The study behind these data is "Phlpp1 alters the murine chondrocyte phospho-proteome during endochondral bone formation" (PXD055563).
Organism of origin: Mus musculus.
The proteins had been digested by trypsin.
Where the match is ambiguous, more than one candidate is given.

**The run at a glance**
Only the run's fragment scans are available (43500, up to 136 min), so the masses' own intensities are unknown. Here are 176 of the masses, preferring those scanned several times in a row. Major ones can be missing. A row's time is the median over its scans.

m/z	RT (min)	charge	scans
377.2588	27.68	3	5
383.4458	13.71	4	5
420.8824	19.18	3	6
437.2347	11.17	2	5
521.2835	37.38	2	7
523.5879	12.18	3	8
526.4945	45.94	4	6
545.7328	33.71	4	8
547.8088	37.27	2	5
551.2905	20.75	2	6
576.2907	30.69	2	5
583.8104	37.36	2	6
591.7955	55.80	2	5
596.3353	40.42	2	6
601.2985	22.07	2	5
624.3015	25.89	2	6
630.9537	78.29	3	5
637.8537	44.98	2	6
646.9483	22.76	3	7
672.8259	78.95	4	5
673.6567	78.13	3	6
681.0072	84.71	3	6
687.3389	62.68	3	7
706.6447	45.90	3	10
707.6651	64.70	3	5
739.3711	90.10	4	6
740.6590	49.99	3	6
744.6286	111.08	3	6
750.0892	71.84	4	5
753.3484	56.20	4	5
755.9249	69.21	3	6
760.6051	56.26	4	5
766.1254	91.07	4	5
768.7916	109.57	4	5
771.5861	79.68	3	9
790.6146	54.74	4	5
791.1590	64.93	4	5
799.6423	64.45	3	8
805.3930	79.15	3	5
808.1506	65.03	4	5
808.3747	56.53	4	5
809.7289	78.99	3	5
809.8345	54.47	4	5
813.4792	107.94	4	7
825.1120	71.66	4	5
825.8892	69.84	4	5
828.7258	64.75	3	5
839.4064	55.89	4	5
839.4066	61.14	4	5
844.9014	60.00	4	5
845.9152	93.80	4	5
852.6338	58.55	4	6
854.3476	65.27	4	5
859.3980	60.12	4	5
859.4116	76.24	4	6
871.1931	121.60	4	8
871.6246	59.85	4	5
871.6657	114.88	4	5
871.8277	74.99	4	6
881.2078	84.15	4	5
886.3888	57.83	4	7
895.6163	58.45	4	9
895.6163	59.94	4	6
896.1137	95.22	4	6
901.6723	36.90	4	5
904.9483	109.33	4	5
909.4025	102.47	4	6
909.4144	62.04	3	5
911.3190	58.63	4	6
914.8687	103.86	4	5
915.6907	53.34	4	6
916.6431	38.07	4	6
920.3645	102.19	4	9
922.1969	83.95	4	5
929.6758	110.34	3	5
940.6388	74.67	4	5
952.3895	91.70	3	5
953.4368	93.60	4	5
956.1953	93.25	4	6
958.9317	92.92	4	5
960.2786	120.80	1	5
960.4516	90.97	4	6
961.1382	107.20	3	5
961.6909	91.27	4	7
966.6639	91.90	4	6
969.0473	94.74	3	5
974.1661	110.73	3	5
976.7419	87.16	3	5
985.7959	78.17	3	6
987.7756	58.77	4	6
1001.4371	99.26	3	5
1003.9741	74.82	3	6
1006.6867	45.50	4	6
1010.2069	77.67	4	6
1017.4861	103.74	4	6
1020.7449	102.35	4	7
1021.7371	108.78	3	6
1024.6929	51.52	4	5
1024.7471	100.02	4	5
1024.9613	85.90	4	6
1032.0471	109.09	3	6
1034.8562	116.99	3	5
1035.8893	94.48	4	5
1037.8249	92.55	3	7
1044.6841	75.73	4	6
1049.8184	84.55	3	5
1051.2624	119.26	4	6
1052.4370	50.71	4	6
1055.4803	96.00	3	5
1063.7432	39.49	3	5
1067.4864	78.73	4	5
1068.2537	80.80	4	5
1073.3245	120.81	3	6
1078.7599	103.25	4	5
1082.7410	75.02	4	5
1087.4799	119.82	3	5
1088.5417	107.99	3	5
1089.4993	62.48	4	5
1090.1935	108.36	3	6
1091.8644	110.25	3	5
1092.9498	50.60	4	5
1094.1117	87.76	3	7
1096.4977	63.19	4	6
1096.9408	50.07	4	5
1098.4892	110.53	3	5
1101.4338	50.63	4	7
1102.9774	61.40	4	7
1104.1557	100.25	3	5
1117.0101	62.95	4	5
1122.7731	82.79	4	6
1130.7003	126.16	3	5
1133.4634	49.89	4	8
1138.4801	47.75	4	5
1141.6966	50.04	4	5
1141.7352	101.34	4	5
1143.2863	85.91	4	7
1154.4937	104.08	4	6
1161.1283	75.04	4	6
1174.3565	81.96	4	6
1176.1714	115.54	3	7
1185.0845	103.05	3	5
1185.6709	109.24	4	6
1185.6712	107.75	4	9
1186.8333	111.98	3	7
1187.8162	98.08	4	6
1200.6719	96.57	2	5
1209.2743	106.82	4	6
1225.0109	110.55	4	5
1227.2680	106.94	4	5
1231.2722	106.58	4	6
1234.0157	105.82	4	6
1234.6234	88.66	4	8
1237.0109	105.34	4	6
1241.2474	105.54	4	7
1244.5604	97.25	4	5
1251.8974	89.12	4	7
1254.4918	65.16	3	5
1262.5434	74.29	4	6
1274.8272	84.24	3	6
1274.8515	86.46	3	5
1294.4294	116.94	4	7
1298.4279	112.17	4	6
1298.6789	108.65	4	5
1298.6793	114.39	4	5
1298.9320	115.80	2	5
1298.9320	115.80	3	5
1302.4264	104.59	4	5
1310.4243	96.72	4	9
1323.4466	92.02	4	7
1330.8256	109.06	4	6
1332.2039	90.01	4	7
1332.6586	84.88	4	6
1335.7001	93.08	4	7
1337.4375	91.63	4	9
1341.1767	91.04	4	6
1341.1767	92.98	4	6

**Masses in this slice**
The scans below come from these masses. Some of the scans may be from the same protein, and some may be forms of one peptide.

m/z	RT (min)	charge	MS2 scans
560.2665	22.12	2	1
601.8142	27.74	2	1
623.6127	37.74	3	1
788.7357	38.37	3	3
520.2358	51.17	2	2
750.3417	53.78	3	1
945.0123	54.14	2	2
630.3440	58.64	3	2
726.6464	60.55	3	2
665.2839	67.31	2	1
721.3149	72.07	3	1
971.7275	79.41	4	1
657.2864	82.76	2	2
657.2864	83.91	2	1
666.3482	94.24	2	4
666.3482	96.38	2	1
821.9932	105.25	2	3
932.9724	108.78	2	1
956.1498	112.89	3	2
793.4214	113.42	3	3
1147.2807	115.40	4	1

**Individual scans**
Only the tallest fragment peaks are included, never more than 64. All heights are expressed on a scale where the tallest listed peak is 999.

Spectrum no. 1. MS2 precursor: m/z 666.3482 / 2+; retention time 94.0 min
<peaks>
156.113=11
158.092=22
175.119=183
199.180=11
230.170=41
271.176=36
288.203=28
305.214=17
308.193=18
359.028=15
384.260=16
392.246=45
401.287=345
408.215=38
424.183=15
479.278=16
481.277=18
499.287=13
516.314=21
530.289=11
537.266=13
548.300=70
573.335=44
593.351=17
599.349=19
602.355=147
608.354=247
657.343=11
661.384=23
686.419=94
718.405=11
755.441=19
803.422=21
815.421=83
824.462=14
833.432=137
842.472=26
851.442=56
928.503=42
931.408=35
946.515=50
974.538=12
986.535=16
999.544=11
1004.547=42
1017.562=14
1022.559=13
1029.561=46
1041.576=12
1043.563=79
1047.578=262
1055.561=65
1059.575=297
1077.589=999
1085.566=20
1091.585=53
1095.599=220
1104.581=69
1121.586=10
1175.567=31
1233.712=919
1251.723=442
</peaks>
Peaks accounted for: 175.12 [y1] | 288.20 [y2] | 401.29 [y3] | 516.31 [y4] | 573.34 [y5] | 686.42 [y6] | 392.25 [b1] | 479.28 [b2] | 931.41 [b6] | 158.09 [y1-NH3] | 271.18 [y2-NH3] | 384.26 [y3-NH3] | 499.29 [y4-NH3] | 755.44 [y7-H3PO4] | 842.47 [y8-H3PO4] | 548.30 [b3-H3PO4] | 661.38 [b4-H3PO4] | 718.41 [b5-H3PO4] | 833.43 [b6-H3PO4] | 946.52 [b7-H3PO4] | 657.34 [p-H2O++] | 305.21 [cleaved tag]
Suggested sequence: (+304.21)-SSS(+79.97)LGDLLR
Chance of being right: 98%
Source protein: Pleckstrin homology domain-containing family O member 2 (Plekho2, Q8K124)

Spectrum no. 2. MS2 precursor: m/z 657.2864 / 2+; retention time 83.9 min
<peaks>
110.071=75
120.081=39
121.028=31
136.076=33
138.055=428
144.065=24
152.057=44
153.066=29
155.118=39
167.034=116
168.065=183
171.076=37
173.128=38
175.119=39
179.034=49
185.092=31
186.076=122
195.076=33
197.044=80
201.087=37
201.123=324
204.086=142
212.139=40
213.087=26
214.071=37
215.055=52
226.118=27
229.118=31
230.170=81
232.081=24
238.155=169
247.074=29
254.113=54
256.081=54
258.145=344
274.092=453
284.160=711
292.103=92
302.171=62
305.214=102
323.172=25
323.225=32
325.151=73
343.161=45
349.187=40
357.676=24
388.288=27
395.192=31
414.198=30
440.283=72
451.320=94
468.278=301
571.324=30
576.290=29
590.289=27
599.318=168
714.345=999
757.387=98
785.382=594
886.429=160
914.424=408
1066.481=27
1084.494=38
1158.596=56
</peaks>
Peaks accounted for: 468.28 [b1] | 599.32 [b2] | 714.35 [b3] | 785.38 [b4] | 914.42 [b5] | 201.12 [y2-H3PO4] | 302.17 [y3-H3PO4] | 1084.49 [b7-H3PO4] | 440.28 [a1] | 571.32 [a2] | 757.39 [a4] | 886.43 [a5] | 136.08 [imm. Y] | 305.21 [cleaved tag]
Suggested sequence: (+304.21)-YMDAETS(+79.97)L
Chance of being right: 90%
Also possible: (+304.21)-YMDAET(+79.97)SL, 5%
The site of the modification is ambiguous.
Source protein: Sodium bicarbonate cotransporter 3 (Slc4a7, Q8BTY2)

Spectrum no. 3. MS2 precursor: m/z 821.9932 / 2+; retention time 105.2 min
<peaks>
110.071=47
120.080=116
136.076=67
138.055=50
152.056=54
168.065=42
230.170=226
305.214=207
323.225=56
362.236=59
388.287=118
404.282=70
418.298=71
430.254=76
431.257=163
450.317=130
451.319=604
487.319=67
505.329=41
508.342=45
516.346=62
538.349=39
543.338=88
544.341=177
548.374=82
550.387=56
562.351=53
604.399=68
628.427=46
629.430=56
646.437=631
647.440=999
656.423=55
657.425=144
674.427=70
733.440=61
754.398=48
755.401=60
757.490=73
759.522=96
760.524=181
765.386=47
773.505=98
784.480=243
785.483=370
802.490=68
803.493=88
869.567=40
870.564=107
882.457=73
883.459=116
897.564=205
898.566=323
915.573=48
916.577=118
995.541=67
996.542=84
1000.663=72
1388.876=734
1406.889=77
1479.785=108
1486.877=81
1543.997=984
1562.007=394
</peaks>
Peaks accounted for: 451.32 [y1] | 550.39 [y2] | 647.44 [y3] | 760.52 [y4] | 362.24 [b1] | 755.40 [b4] | 883.46 [b5] | 996.54 [b6] | 629.43 [y3-H2O] | 431.26 [b2-H3PO4] | 544.34 [b3-H3PO4] | 657.43 [b4-H3PO4] | 785.48 [b5-H3PO4] | 898.57 [b6-H3PO4] | 305.21 [cleaved tag]
Suggested sequence: (+304.21)-GS(+79.97)LLQIPVK(+304.21)
Chance of being right: 99%
Source protein: Sodium bicarbonate cotransporter 3 (Slc4a7, Q8BTY2)

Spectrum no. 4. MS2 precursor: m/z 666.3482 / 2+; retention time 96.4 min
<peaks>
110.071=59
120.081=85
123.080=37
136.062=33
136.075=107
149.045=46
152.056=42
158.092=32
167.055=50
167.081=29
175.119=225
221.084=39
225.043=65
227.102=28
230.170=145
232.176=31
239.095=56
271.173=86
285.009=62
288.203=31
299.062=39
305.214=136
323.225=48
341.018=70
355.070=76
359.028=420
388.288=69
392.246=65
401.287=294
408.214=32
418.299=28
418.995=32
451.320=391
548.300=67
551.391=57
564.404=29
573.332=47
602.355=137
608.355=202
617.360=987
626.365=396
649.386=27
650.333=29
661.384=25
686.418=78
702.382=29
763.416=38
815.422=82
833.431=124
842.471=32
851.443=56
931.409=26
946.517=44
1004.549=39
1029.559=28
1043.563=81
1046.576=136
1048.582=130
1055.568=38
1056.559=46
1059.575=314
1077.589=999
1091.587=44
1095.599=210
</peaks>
Same precursor as scan 1, but 2 min later. Recurring here: that scan's b1, b6, y1, y2, y3, y5 and y6.
Peaks accounted for: 175.12 [y1] | 288.20 [y2] | 401.29 [y3] | 573.33 [y5] | 686.42 [y6] | 392.25 [b1] | 931.41 [b6] | 158.09 [y1-NH3] | 271.17 [y2-NH3] | 842.47 [y8-H3PO4] | 548.30 [b3-H3PO4] | 661.38 [b4-H3PO4] | 833.43 [b6-H3PO4] | 946.52 [b7-H3PO4] | 617.36 [p-H3PO4++] | 305.21 [cleaved tag]
Suggested sequence: (+304.21)-SSS(+79.97)LGDLLR
Chance of being right: 55%
Also possible: (+304.21)-SS(+79.97)SLGDLLR, 40%
The site of the modification is ambiguous.
Source protein: Pleckstrin homology domain-containing family O member 2 (Plekho2, Q8K124)

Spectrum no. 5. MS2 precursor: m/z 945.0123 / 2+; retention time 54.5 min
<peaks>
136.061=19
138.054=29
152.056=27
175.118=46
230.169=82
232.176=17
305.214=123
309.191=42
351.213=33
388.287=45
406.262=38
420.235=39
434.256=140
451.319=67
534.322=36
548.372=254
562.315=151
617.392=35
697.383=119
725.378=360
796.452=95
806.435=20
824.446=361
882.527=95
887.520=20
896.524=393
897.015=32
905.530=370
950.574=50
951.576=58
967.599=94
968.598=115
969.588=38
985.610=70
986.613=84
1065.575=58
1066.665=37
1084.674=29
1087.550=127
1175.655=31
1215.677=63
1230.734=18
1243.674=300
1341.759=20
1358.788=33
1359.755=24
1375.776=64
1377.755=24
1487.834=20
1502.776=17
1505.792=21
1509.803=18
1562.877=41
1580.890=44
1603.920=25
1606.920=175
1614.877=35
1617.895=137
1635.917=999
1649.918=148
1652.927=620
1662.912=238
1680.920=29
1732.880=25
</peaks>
Peaks accounted for: 451.32 [y1] | 548.37 [y2] | 1065.58 [y6] | 434.26 [b1] | 562.32 [b2] | 725.38 [b3] | 824.45 [b4] | 617.39 [y3-H3PO4] | 967.60 [y6-H3PO4] | 1066.67 [y7-H3PO4] | 806.44 [b4-H2O] | 1243.67 [b8-H3PO4] | 406.26 [a1] | 534.32 [a2] | 697.38 [a3] | 796.45 [a4] | 351.21 [PPR internal] | 305.21 [cleaved tag]
Suggested sequence: (+304.21)-EQYVPPRS(+79.97)PK(+304.21)
Chance of being right: 99%
Source protein: La-related protein 4 (Larp4, Q8BWW4)

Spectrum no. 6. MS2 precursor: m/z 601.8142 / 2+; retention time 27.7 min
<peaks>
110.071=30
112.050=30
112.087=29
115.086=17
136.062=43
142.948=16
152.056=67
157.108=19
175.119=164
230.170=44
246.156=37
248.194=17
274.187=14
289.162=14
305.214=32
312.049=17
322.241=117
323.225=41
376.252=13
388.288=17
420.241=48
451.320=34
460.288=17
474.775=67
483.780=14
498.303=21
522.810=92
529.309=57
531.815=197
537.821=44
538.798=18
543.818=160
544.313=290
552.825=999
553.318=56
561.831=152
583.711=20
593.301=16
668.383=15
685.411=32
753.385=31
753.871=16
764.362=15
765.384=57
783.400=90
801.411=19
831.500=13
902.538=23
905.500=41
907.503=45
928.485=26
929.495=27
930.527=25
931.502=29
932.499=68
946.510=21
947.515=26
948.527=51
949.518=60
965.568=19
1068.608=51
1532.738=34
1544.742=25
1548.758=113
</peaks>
Peaks accounted for: 175.12 [y1] | 246.16 [y2] | 460.29 [y4] | 420.24 [b1] | 157.11 [y1-H2O] | 529.31 [y5-H3PO4] | 685.41 [y6-H3PO4] | 930.53 [b6-H3PO4] | 552.83 [p-H3PO4++] | 593.30 [p-NH3++] | 112.09 [imm. R-NH3] | 305.21 [cleaved tag]
Suggested sequence: (+304.21)-DRS(+79.97)TIAR
Chance of being right: 95%
Source protein: Ubiquitin conjugation factor E4 A (Ube4a, E9Q735) (or a close relative)

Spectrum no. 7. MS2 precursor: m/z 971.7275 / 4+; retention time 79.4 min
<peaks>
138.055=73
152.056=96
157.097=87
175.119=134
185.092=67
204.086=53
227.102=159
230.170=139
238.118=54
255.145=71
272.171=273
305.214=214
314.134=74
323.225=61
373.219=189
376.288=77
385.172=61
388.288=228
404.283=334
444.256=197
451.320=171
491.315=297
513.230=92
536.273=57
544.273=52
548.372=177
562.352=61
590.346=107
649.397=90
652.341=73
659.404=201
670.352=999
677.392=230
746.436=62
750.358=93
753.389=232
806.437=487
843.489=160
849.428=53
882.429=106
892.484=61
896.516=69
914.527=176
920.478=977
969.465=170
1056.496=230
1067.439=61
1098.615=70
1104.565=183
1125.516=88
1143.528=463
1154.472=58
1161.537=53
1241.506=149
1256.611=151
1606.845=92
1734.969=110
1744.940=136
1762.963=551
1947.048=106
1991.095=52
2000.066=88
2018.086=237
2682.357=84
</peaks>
Peaks accounted for: 175.12 [y1] | 272.17 [y2] | 373.22 [y3] | 444.26 [y4] | 670.35 [y6] | 1067.44 [y9] | 1154.47 [y10] | 1241.51 [y11] | 404.28 [b1] | 491.32 [b2] | 677.39 [b3] | 806.44 [b4] | 920.48 [b5] | 1104.57 [b7] | 1762.96 [b10] | 1947.05 [b12] | 2018.09 [b13] | 255.15 [y2-NH3] | 652.34 [y6-H2O] | 753.39 [y7-H3PO4] | 882.43 [y8-H3PO4] | 969.47 [y9-H3PO4] | 1056.50 [y10-H3PO4] | 1143.53 [y11-H3PO4] | 1256.61 [y12-H3PO4] | 2682.36 [y23-H3PO4] | 1744.94 [b10-H2O] | 2000.07 [b13-H2O] | 376.29 [a1] | 649.40 [a3] | 892.48 [a5] | 1734.97 [a10] | 157.10 [PS-CO internal] | 185.09 [PS internal] | 227.10 [PE internal] | 314.13 [SPE internal] | 385.17 [SAPE internal] | 513.23 [PESAQ internal] | 562.35 [EK(+304.21) internal] | 659.40 [PEK(+304.21) internal] | 746.44 [SPEK(+304.21) internal] | 843.49 [PSPEK(+304.21) internal] | 914.53 [PEK(+304.21)PSA internal] | 305.21 [cleaved tag]
Suggested sequence: (+304.21)-VSWENPSPEK(+304.21)PSAPESAQLSSSET(+79.97)PEATPR
Chance of being right: 99%
Source protein: Pleckstrin homology domain-containing family O member 2 (Plekho2, Q8K124)

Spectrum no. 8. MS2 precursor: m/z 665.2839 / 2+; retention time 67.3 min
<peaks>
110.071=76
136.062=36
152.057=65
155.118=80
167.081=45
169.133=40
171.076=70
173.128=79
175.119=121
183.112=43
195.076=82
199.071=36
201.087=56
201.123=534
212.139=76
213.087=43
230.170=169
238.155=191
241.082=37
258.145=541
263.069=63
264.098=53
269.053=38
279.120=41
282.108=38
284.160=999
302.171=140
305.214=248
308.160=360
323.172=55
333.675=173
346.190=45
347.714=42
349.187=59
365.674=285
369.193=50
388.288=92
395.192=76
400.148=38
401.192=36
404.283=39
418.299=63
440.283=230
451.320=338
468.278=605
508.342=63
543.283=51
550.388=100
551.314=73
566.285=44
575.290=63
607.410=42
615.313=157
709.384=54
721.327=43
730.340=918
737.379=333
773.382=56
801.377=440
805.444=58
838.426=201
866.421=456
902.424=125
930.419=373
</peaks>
Compared with scan 2, the neutral mass is about 16.00 Da heavier. The peaks in common include scan 2's b1. Shifted by that mass: scan 2's b2 to 615.31, b3 to 730.34, b4 to 801.38, b5 to 930.42.
Peaks accounted for: 400.15 [y3] | 468.28 [b1] | 615.31 [b2] | 730.34 [b3] | 801.38 [b4] | 930.42 [b5] | 201.12 [y2-H3PO4] | 302.17 [y3-H3PO4] | 551.31 [b2-CH4SO] | 737.38 [b4-CH4SO] | 866.42 [b5-CH4SO] | 440.28 [a1] | 773.38 [a4] | 902.42 [a5] | 305.21 [cleaved tag]
Suggested sequence: (+304.21)-YM(+15.99)DAETS(+79.97)L
Chance of being right: 95%
Source protein: Sodium bicarbonate cotransporter 3 (Slc4a7, Q8BTY2)

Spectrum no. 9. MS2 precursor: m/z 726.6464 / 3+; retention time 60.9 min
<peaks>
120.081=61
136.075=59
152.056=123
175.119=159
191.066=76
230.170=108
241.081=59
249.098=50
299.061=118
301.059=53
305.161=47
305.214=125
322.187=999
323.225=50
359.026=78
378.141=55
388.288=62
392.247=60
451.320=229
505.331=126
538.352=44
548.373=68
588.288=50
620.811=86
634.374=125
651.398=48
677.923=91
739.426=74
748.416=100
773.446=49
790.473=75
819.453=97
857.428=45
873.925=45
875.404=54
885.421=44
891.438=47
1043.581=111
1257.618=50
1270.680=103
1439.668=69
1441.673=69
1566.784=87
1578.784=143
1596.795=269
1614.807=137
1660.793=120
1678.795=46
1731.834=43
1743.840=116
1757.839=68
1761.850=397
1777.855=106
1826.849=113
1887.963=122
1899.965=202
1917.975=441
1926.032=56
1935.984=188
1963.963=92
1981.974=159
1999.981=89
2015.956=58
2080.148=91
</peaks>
Peaks accounted for: 175.12 [y1] | 322.19 [y2] | 392.25 [b1] | 505.33 [b2] | 634.37 [b3] | 790.47 [b4] | 305.16 [y2-NH3] | 773.45 [b4-NH3] | 1043.58 [b7-H3PO4] | 120.08 [imm. F] | 305.21 [cleaved tag]
Suggested sequence: (+304.21)-SLERPSS(+79.97)S(+79.97)ASM(+15.99)AGDFR
Chance of being right: 25%
Also possible: (+304.21)-SLERPSS(+79.97)SAS(+79.97)M(+15.99)AGDFR, 20%; (+304.21)-SLERPS(+79.97)SS(+79.97)ASM(+15.99)AGDFR, 15%; (+304.21)-SLERPSSS(+79.97)AS(+79.97)M(+15.99)AGDFR, 15%; something unlisted, 25%
The site of the modification is ambiguous.
Source protein: Sorbin and SH3 domain-containing protein 2 (Sorbs2, Q3UTJ2), if the peptide is right

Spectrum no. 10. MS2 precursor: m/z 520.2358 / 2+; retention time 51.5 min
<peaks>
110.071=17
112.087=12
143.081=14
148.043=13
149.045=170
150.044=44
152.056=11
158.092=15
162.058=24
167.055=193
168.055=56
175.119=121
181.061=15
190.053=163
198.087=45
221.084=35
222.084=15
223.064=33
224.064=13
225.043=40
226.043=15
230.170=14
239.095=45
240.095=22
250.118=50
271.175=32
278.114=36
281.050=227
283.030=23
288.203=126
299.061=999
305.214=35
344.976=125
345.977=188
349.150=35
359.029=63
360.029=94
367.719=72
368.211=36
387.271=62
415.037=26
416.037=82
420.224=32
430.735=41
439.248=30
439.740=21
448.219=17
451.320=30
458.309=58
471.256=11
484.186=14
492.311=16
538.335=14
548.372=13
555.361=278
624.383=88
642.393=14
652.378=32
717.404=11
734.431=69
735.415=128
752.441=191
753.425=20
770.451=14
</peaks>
Peaks accounted for: 175.12 [y1] | 288.20 [y2] | 387.27 [y3] | 458.31 [y4] | 555.36 [y5] | 190.05 [b1] | 158.09 [y1-NH3] | 271.18 [y2-NH3] | 538.34 [y5-NH3] | 624.38 [y6-H3PO4] | 752.44 [y7-H3PO4] | 484.19 [b4-H3PO4] | 162.06 [a1] | 112.09 [imm. R-NH3]
Suggested sequence: (+42.01)-M(+15.99)QS(+79.97)PAVLR
Chance of being right: 99%
Source protein: HCLS1-binding protein 3 (Hs1bp3, Q3TC93)

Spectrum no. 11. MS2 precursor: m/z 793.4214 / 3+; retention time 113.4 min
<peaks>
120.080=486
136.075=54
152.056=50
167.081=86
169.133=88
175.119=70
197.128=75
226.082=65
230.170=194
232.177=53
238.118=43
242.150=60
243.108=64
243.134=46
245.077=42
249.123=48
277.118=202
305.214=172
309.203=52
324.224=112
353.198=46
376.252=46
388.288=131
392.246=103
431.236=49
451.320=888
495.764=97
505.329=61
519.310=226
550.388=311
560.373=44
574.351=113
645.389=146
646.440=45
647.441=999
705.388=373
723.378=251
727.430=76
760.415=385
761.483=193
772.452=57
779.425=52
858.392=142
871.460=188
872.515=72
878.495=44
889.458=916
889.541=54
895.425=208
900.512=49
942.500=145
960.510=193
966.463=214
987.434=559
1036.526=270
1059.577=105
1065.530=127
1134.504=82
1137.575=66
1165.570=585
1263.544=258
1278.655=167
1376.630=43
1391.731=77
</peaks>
Peaks accounted for: 451.32 [y1] | 550.39 [y2] | 647.44 [y3] | 324.22 [y3++] | 761.48 [y4] | 889.54 [y5] | 392.25 [b1] | 505.33 [b2] | 858.39 [b5] | 987.43 [b6] | 1134.50 [b7] | 1263.54 [b8] | 1376.63 [b9] | 872.52 [y5-NH3] | 574.35 [b3-H3PO4] | 645.39 [b4-H3PO4] | 760.42 [b5-H3PO4] | 889.46 [b6-H3PO4] | 1036.53 [b7-H3PO4] | 1165.57 [b8-H3PO4] | 1278.66 [b9-H3PO4] | 1391.73 [b10-H3PO4] | 169.13 [PV-CO internal] | 197.13 [PV internal] | 242.15 [LQ internal] | 243.11 [QN internal] | 243.13 [EI internal] | 245.08 [DE internal] | 249.12 [EF-CO internal] | 277.12 [EF internal] | 120.08 [imm. F] | 305.21 [cleaved tag]
Suggested sequence: (+304.21)-SLS(+79.97)ADEFEILQNPVK(+304.21)
Chance of being right: 99%
Source protein: Retroelement silencing factor 1 (Resf1, Q5DTW7)

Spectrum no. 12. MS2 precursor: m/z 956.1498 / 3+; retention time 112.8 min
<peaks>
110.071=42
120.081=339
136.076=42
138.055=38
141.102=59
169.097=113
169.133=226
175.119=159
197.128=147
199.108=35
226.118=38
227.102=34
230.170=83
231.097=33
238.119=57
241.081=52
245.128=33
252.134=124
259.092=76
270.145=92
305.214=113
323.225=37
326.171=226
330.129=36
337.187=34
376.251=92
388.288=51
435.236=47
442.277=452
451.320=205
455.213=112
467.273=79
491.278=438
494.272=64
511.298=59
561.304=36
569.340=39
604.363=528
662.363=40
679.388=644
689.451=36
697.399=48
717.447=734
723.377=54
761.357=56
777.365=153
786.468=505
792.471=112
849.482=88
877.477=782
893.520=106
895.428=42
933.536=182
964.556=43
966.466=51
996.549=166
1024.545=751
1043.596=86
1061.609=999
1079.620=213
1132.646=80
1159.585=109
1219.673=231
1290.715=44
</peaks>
Peaks accounted for: 175.12 [y1] | 442.28 [y4] | 777.37 [y7] | 1159.59 [y11] | 376.25 [b1] | 491.28 [b2] | 604.36 [b3] | 717.45 [b4] | 877.48 [b5] | 1024.55 [b6] | 511.30 [y5-H3PO4] | 679.39 [y7-H3PO4] | 792.47 [y8-H3PO4] | 893.52 [y9-H3PO4] | 964.56 [y10-H3PO4] | 1061.61 [y11-H3PO4] | 1132.65 [y12-H3PO4] | 1219.67 [y13-H3PO4] | 1290.72 [y14-H3PO4] | 689.45 [a4] | 849.48 [a5] | 996.55 [a6] | 141.10 [AP-CO internal] | 169.10 [AP internal] | 169.13 [PV-CO internal] | 197.13 [PV internal] | 231.10 [EE-CO internal] | 241.08 [EE-H2O internal] | 245.13 [FP internal] | 252.13 [PAT-H2O internal] | 259.09 [EE internal] | 270.15 [PAT internal] | 326.17 [PVE internal] | 330.13 [EEA internal] | 455.21 [PVEE internal] | 120.08 [imm. F] | 305.21 [cleaved tag]
Suggested sequence: (+304.21)-ADIIC(+57.02)FPVEEASAPATLPAS(+79.97)PAVR
Chance of being right: 99%
Source protein: THAP domain-containing protein 7 (Thap7, Q8VCZ3)

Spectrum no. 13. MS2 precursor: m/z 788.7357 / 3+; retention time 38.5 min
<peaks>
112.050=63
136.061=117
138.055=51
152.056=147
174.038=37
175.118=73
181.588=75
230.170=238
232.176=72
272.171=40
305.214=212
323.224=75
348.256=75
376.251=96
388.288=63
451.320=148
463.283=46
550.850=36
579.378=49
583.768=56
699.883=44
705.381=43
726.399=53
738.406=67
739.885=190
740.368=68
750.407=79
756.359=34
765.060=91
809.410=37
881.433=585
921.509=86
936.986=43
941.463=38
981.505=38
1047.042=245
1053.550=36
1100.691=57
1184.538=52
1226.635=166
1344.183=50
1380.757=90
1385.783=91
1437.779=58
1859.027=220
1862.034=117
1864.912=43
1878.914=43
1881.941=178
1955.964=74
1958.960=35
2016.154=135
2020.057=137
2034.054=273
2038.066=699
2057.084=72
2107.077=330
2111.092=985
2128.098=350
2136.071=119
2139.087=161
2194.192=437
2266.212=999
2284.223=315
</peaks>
Peaks accounted for: none
Suggested sequence: no reliable match

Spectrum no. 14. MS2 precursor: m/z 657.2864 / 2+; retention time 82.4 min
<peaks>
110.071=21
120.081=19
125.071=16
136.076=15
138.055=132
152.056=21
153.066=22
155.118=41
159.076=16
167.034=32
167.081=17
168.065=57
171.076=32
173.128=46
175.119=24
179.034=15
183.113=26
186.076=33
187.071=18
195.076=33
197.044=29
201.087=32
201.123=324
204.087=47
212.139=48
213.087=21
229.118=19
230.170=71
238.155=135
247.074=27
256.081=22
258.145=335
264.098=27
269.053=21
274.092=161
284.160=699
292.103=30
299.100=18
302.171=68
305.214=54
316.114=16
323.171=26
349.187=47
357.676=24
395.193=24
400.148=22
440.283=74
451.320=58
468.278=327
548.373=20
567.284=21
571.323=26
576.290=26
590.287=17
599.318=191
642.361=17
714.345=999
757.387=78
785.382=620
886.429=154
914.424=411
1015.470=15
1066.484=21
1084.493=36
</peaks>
Same precursor as scan 2, but 2 min earlier. The peaks in common include scan 2's b1, b2, b3, b4 and b5.
Peaks accounted for: 299.10 [y2] | 400.15 [y3] | 468.28 [b1] | 599.32 [b2] | 714.35 [b3] | 785.38 [b4] | 914.42 [b5] | 1015.47 [b6] | 201.12 [y2-H3PO4] | 302.17 [y3-H3PO4] | 1084.49 [b7-H3PO4] | 440.28 [a1] | 571.32 [a2] | 757.39 [a4] | 886.43 [a5] | 159.08 [DA-CO internal] | 187.07 [DA internal] | 201.09 [AE internal] | 247.07 [MD internal] | 269.05 [TS(+79.97) internal] | 316.11 [DAE internal] | 136.08 [imm. Y] | 305.21 [cleaved tag]
Suggested sequence: (+304.21)-YMDAETS(+79.97)L
Chance of being right: 99%
Source protein: Sodium bicarbonate cotransporter 3 (Slc4a7, Q8BTY2)

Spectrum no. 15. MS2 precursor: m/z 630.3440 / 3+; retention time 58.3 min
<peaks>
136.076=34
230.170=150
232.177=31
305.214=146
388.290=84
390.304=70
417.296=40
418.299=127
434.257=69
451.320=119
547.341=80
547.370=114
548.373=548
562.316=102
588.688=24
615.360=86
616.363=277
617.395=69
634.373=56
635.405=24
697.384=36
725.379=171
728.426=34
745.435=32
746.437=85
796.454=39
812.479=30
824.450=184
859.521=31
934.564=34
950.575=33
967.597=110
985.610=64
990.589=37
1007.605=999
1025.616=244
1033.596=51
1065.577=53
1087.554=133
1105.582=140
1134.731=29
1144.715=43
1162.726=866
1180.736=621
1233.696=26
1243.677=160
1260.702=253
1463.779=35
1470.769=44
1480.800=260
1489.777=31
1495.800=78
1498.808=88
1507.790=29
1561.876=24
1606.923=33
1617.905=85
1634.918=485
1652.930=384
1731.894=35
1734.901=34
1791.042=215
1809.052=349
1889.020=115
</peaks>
The same neutral mass as scan 5, at another charge, but 4 min later. The peaks in common include scan 5's b1, b2, b3, b4, y1, y2 and y6.
Peaks accounted for: 451.32 [y1] | 548.37 [y2] | 1065.58 [y6] | 434.26 [b1] | 562.32 [b2] | 725.38 [b3] | 824.45 [b4] | 617.40 [y3-H3PO4] | 967.60 [y6-H3PO4] | 1243.68 [b8-H3PO4] | 697.38 [a3] | 796.45 [a4] | 1889.02 [p] | 136.08 [imm. Y] | 305.21 [cleaved tag]
Suggested sequence: (+304.21)-EQYVPPRS(+79.97)PK(+304.21)
Chance of being right: 99%
Source protein: La-related protein 4 (Larp4, Q8BWW4)

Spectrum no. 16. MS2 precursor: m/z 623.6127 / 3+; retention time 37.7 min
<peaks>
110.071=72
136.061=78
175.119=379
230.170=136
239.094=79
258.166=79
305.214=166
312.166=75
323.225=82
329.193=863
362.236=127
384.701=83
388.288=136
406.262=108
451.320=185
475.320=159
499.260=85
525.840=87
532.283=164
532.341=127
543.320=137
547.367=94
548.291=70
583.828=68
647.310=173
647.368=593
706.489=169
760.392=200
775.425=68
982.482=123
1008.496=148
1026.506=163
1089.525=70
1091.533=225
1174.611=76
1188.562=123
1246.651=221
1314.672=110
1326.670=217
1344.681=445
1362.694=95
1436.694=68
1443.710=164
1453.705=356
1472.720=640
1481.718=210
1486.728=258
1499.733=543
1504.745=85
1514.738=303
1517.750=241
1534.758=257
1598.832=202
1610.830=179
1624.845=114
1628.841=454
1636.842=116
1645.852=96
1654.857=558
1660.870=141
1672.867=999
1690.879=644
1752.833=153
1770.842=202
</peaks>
Peaks accounted for: 175.12 [y1] | 329.19 [y3] | 362.24 [b1] | 475.32 [b2] | 532.34 [b3] | 647.37 [b4] | 775.43 [b5] | 312.17 [y3-NH3] | 499.26 [y5-H3PO4] | 1174.61 [b9-H3PO4] | 305.21 [cleaved tag]
Suggested sequence: (+304.21)-GLGDQS(+79.97)SSRTS(+79.97)PGR
Chance of being right: 40%
Also possible: (+304.21)-GLGDQSSS(+79.97)RTS(+79.97)PGR, 25%; (+304.21)-GLGDQSS(+79.97)SRTS(+79.97)PGR, 20%
The site of the modification is ambiguous.
Source protein: Sorbin and SH3 domain-containing protein 2 (Sorbs2, Q3UTJ2)

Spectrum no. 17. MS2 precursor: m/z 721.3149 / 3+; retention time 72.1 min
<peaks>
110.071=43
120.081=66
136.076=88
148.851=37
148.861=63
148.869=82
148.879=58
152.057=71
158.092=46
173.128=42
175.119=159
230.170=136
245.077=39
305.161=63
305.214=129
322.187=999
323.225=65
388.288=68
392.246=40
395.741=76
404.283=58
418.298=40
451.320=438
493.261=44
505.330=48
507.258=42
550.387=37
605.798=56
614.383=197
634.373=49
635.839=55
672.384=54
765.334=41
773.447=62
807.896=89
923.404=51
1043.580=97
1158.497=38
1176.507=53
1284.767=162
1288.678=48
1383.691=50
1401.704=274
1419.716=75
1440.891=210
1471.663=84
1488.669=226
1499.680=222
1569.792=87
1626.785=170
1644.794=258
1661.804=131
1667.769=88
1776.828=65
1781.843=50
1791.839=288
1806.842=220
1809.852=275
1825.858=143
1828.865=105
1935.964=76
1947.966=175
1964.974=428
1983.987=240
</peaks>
Peaks accounted for: 175.12 [y1] | 322.19 [y2] | 392.25 [b1] | 505.33 [b2] | 634.37 [b3] | 395.74 [b4++] | 158.09 [y1-NH3] | 305.16 [y2-NH3] | 765.33 [y7-H3PO4] | 923.40 [y9-H3PO4] | 773.45 [b4-NH3] | 1043.58 [b7-H3PO4] | 605.80 [b8-H2O++] | 1499.68 [b11-H3PO4] | 120.08 [imm. F] | 305.21 [cleaved tag]
Suggested sequence: (+304.21)-SLERPSS(+79.97)SAS(+79.97)MAGDFR
Chance of being right: 45%
Also possible: (+304.21)-SLERPSS(+79.97)S(+79.97)ASMAGDFR, 20%; (+304.21)-SLERPS(+79.97)SSAS(+79.97)MAGDFR, 20%; (+304.21)-SLERPS(+79.97)SS(+79.97)ASMAGDFR, 10%
The site of the modification is ambiguous.
Source protein: Sorbin and SH3 domain-containing protein 2 (Sorbs2, Q3UTJ2)

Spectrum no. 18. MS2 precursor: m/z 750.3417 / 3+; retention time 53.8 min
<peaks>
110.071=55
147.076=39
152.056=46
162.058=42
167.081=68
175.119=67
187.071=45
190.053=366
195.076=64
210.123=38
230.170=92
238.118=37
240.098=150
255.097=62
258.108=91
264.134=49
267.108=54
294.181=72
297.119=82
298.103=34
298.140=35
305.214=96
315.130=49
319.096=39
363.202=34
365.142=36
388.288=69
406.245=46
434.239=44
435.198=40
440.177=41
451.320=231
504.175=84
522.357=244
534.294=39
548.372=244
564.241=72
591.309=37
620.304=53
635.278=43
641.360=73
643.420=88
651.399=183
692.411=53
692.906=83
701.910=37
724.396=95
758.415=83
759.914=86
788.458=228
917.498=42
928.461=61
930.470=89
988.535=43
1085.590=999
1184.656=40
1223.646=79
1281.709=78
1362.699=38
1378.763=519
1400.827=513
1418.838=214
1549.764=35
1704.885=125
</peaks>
Peaks accounted for: 451.32 [y1] | 522.36 [y2] | 651.40 [y3] | 788.46 [y4] | 917.50 [y5] | 988.54 [y6] | 1085.59 [y7] | 1184.66 [y8] | 1281.71 [y9] | 641.36 [y9++] | 1378.76 [y10] | 190.05 [b1] | 319.10 [b2] | 504.18 [b4] | 534.29 [y7-H2O++] | 724.40 [y11-H3PO4++] | 759.91 [y12-H3PO4++] | 1704.89 [y14-H3PO4] | 255.10 [b2-CH4SO] | 440.18 [b4-CH4SO] | 162.06 [a1] | 187.07 [GE internal] | 240.10 [EQ-H2O internal] | 258.11 [EQ internal] | 267.11 [EH internal] | 294.18 [PPV internal] | 297.12 [EQG-H2O internal] | 298.14 [PAE internal] | 315.13 [EQG internal] | 435.20 [PAEH internal] | 564.24 [PAEHE internal] | 591.31 [PPVPAE internal] | 635.28 [PAEHEA internal] | 110.07 [imm. H] | 305.21 [cleaved tag]
Suggested sequence: (+42.01)-M(+15.99)EQGEAS(+79.97)PPVPAEHEAK(+304.21)
Chance of being right: 99%
Source protein: Rho guanine nucleotide exchange factor 10 (Arhgef10, Q8C033)

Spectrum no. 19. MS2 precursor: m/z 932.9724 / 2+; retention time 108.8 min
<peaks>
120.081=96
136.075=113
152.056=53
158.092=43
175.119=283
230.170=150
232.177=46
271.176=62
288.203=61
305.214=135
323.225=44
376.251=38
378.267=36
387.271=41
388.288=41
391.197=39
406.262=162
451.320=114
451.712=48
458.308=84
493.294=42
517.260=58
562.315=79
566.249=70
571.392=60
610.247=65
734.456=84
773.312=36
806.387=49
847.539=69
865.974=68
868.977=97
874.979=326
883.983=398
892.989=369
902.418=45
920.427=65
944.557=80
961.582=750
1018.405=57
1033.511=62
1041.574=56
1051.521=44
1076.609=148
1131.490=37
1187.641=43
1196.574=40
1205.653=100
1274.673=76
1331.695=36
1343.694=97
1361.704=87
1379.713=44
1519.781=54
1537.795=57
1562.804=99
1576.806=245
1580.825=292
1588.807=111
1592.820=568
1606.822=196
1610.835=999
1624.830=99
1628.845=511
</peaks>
Peaks accounted for: 175.12 [y1] | 288.20 [y2] | 387.27 [y3] | 458.31 [y4] | 571.39 [y5] | 734.46 [y6] | 847.54 [y7] | 961.58 [y8] | 1076.61 [y9] | 1205.65 [y10] | 406.26 [b1] | 493.29 [b2] | 1018.41 [b6] | 1131.49 [b7] | 158.09 [y1-NH3] | 271.18 [y2-NH3] | 944.56 [y8-NH3] | 1187.64 [y10-H2O] | 1274.67 [y11-H3PO4] | 1361.70 [y12-H3PO4] | 562.32 [b3-H3PO4] | 806.39 [b5-H3PO4] | 920.43 [b6-H3PO4] | 1033.51 [b7-H3PO4] | 1196.57 [b8-H3PO4] | 378.27 [a1] | 883.98 [p-H3PO4++] | 391.20 [NLY internal] | 136.08 [imm. Y] | 305.21 [cleaved tag]
Suggested sequence: (+304.21)-TSS(+79.97)EDNLYLAVLR
Chance of being right: 98%
Source protein: Isoform PLEC-1A of Plectin (Plec, Q9QXS1-3)

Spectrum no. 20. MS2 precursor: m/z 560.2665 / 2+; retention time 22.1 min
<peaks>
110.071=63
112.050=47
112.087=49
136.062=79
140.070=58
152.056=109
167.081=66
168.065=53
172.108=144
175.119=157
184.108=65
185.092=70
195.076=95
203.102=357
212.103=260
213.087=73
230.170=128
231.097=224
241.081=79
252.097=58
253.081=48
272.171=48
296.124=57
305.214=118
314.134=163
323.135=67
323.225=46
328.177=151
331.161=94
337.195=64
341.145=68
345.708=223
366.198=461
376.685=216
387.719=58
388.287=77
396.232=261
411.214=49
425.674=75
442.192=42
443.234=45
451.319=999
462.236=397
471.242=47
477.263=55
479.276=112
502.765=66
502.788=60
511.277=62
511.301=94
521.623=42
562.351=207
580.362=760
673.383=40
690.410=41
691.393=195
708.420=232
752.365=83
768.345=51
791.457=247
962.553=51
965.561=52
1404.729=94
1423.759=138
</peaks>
Peaks accounted for: none
Suggested sequence: none found

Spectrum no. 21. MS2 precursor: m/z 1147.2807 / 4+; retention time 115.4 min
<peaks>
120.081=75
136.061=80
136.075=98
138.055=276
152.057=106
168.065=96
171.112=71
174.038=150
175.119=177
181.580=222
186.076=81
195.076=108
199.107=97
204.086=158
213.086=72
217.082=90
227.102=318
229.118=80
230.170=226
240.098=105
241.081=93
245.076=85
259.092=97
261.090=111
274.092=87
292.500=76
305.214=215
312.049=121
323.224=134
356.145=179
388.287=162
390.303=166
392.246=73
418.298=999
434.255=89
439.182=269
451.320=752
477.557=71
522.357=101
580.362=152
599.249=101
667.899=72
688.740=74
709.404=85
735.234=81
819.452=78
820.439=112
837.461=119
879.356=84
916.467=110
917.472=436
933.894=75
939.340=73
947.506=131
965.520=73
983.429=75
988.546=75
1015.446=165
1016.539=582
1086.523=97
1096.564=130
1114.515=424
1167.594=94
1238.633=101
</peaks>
Peaks accounted for: 451.32 [y1] | 580.36 [y2] | 709.40 [y3] | 837.46 [y4] | 965.52 [y5] | 1096.56 [y6] | 1167.59 [y7] | 1238.63 [y8] | 418.30 [b1] | 1015.45 [b6] | 1114.52 [b7] | 819.45 [y4-H2O] | 820.44 [y4-NH3] | 947.51 [y5-H2O] | 917.47 [b6-H3PO4] | 1016.54 [b7-H3PO4] | 390.30 [a1] | 1086.52 [a7] | 199.11 [PE-CO internal] | 217.08 [SE internal] | 227.10 [PE internal] | 229.12 [DL internal] | 241.08 [EE-H2O internal] | 259.09 [EE internal] | 261.09 [ME internal] | 356.15 [PEE internal] | 305.21 [cleaved tag]
Suggested sequence: (+304.21)-LPSMS(+79.97)DVPEETLSSETAMETDLTDQQQAAMQQEEK(+304.21)
Chance of being right: 50%
Also possible: (+304.21)-LPS(+79.97)MSDVPEETLSSETAMETDLTDQQQAAMQQEEK(+304.21), 40%
The site of the modification is ambiguous.
Source protein: Unconventional myosin-IXa (Myo9a, Q8C170)

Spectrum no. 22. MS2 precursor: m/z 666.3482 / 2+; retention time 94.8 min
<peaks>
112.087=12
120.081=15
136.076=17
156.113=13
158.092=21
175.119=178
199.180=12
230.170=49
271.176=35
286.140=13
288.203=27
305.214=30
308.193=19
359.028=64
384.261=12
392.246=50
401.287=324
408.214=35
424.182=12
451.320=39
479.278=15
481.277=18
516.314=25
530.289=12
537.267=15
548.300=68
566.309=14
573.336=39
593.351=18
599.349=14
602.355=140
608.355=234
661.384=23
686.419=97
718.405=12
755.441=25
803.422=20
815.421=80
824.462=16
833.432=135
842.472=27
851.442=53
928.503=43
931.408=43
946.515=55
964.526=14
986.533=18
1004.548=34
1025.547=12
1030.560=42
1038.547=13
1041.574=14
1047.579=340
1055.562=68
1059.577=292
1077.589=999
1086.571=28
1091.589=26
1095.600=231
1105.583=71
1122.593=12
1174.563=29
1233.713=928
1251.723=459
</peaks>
The same precursor as scan 1. The peaks in common include that scan's b2, b6, y1, y2, y3, y4, y5 and y6.
Peaks accounted for: 175.12 [y1] | 288.20 [y2] | 401.29 [y3] | 516.31 [y4] | 573.34 [y5] | 686.42 [y6] | 392.25 [b1] | 479.28 [b2] | 931.41 [b6] | 158.09 [y1-NH3] | 271.18 [y2-NH3] | 384.26 [y3-NH3] | 755.44 [y7-H3PO4] | 842.47 [y8-H3PO4] | 548.30 [b3-H3PO4] | 661.38 [b4-H3PO4] | 718.41 [b5-H3PO4] | 833.43 [b6-H3PO4] | 946.52 [b7-H3PO4] | 286.14 [LGD internal] | 112.09 [imm. R-NH3] | 305.21 [cleaved tag]
Suggested sequence: (+304.21)-SSS(+79.97)LGDLLR
Chance of being right: 98%
Source protein: Pleckstrin homology domain-containing family O member 2 (Plekho2, Q8K124)

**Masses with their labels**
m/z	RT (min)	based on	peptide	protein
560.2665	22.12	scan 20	unassigned	-
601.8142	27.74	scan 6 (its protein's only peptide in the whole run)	(+304.21)-DRS(+79.97)TIAR	Ube4a (or a close relative) (rests on one peptide)
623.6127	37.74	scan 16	(+304.21)-GLGDQS(+79.97)SSRTS(+79.97)PGR (site uncertain)	Sorbs2
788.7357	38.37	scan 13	unassigned	-
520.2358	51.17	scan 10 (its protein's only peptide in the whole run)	(+42.01)-M(+15.99)QS(+79.97)PAVLR	Hs1bp3 (rests on one peptide)
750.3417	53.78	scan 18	(+42.01)-M(+15.99)EQGEAS(+79.97)PPVPAEHEAK(+304.21)	Arhgef10
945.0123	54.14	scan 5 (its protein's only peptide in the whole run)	(+304.21)-EQYVPPRS(+79.97)PK(+304.21)	Larp4 (rests on one peptide)
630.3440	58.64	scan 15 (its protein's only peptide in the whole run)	(+304.21)-EQYVPPRS(+79.97)PK(+304.21)	Larp4 (rests on one peptide)
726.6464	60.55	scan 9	(+304.21)-SLERPSS(+79.97)S(+79.97)ASM(+15.99)AGDFR (only a guess)	Sorbs2, if the peptide is right
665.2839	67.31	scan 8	(+304.21)-YM(+15.99)DAETS(+79.97)L	Slc4a7
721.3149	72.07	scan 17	(+304.21)-SLERPSS(+79.97)SAS(+79.97)MAGDFR (site uncertain)	Sorbs2
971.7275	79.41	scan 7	(+304.21)-VSWENPSPEK(+304.21)PSAPESAQLSSSET(+79.97)PEATPR	Plekho2
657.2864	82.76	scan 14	(+304.21)-YMDAETS(+79.97)L	Slc4a7
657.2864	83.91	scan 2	(+304.21)-YMDAETS(+79.97)L (site uncertain)	Slc4a7
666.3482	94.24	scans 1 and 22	(+304.21)-SSS(+79.97)LGDLLR	Plekho2
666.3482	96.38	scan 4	(+304.21)-SSS(+79.97)LGDLLR (site uncertain)	Plekho2
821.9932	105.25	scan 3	(+304.21)-GS(+79.97)LLQIPVK(+304.21)	Slc4a7
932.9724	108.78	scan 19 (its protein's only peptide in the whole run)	(+304.21)-TSS(+79.97)EDNLYLAVLR	Plec (rests on one peptide)
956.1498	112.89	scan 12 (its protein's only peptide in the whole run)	(+304.21)-ADIIC(+57.02)FPVEEASAPATLPAS(+79.97)PAVR	Thap7 (rests on one peptide)
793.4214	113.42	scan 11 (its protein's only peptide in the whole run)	(+304.21)-SLS(+79.97)ADEFEILQNPVK(+304.21)	Resf1 (rests on one peptide)
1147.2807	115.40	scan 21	(+304.21)-LPSMS(+79.97)DVPEETLSSETAMETDLTDQQQAAMQQEEK(+304.21) (site uncertain)	Myo9a

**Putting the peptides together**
- Scans 1, 4, 7 and 22: 2 peptides of Pleckstrin homology domain-containing family O member 2 (Plekho2, Q8K124). These scans cover residues 273-302 and 393-401 of its 495 residues.
- Scans 2, 3, 8 and 14: 2 peptides of Sodium bicarbonate cotransporter 3 (Slc4a7, Q8BTY2). These scans cover residues 959-967 and 1027-1034 of its 1034 residues.
- Scans 16 and 17: 2 peptides of Sorbin and SH3 domain-containing protein 2 (Sorbs2, Q3UTJ2). These scans cover residues 319-334 and 348-361 of its 1180 residues. Scan 9 may belong here too.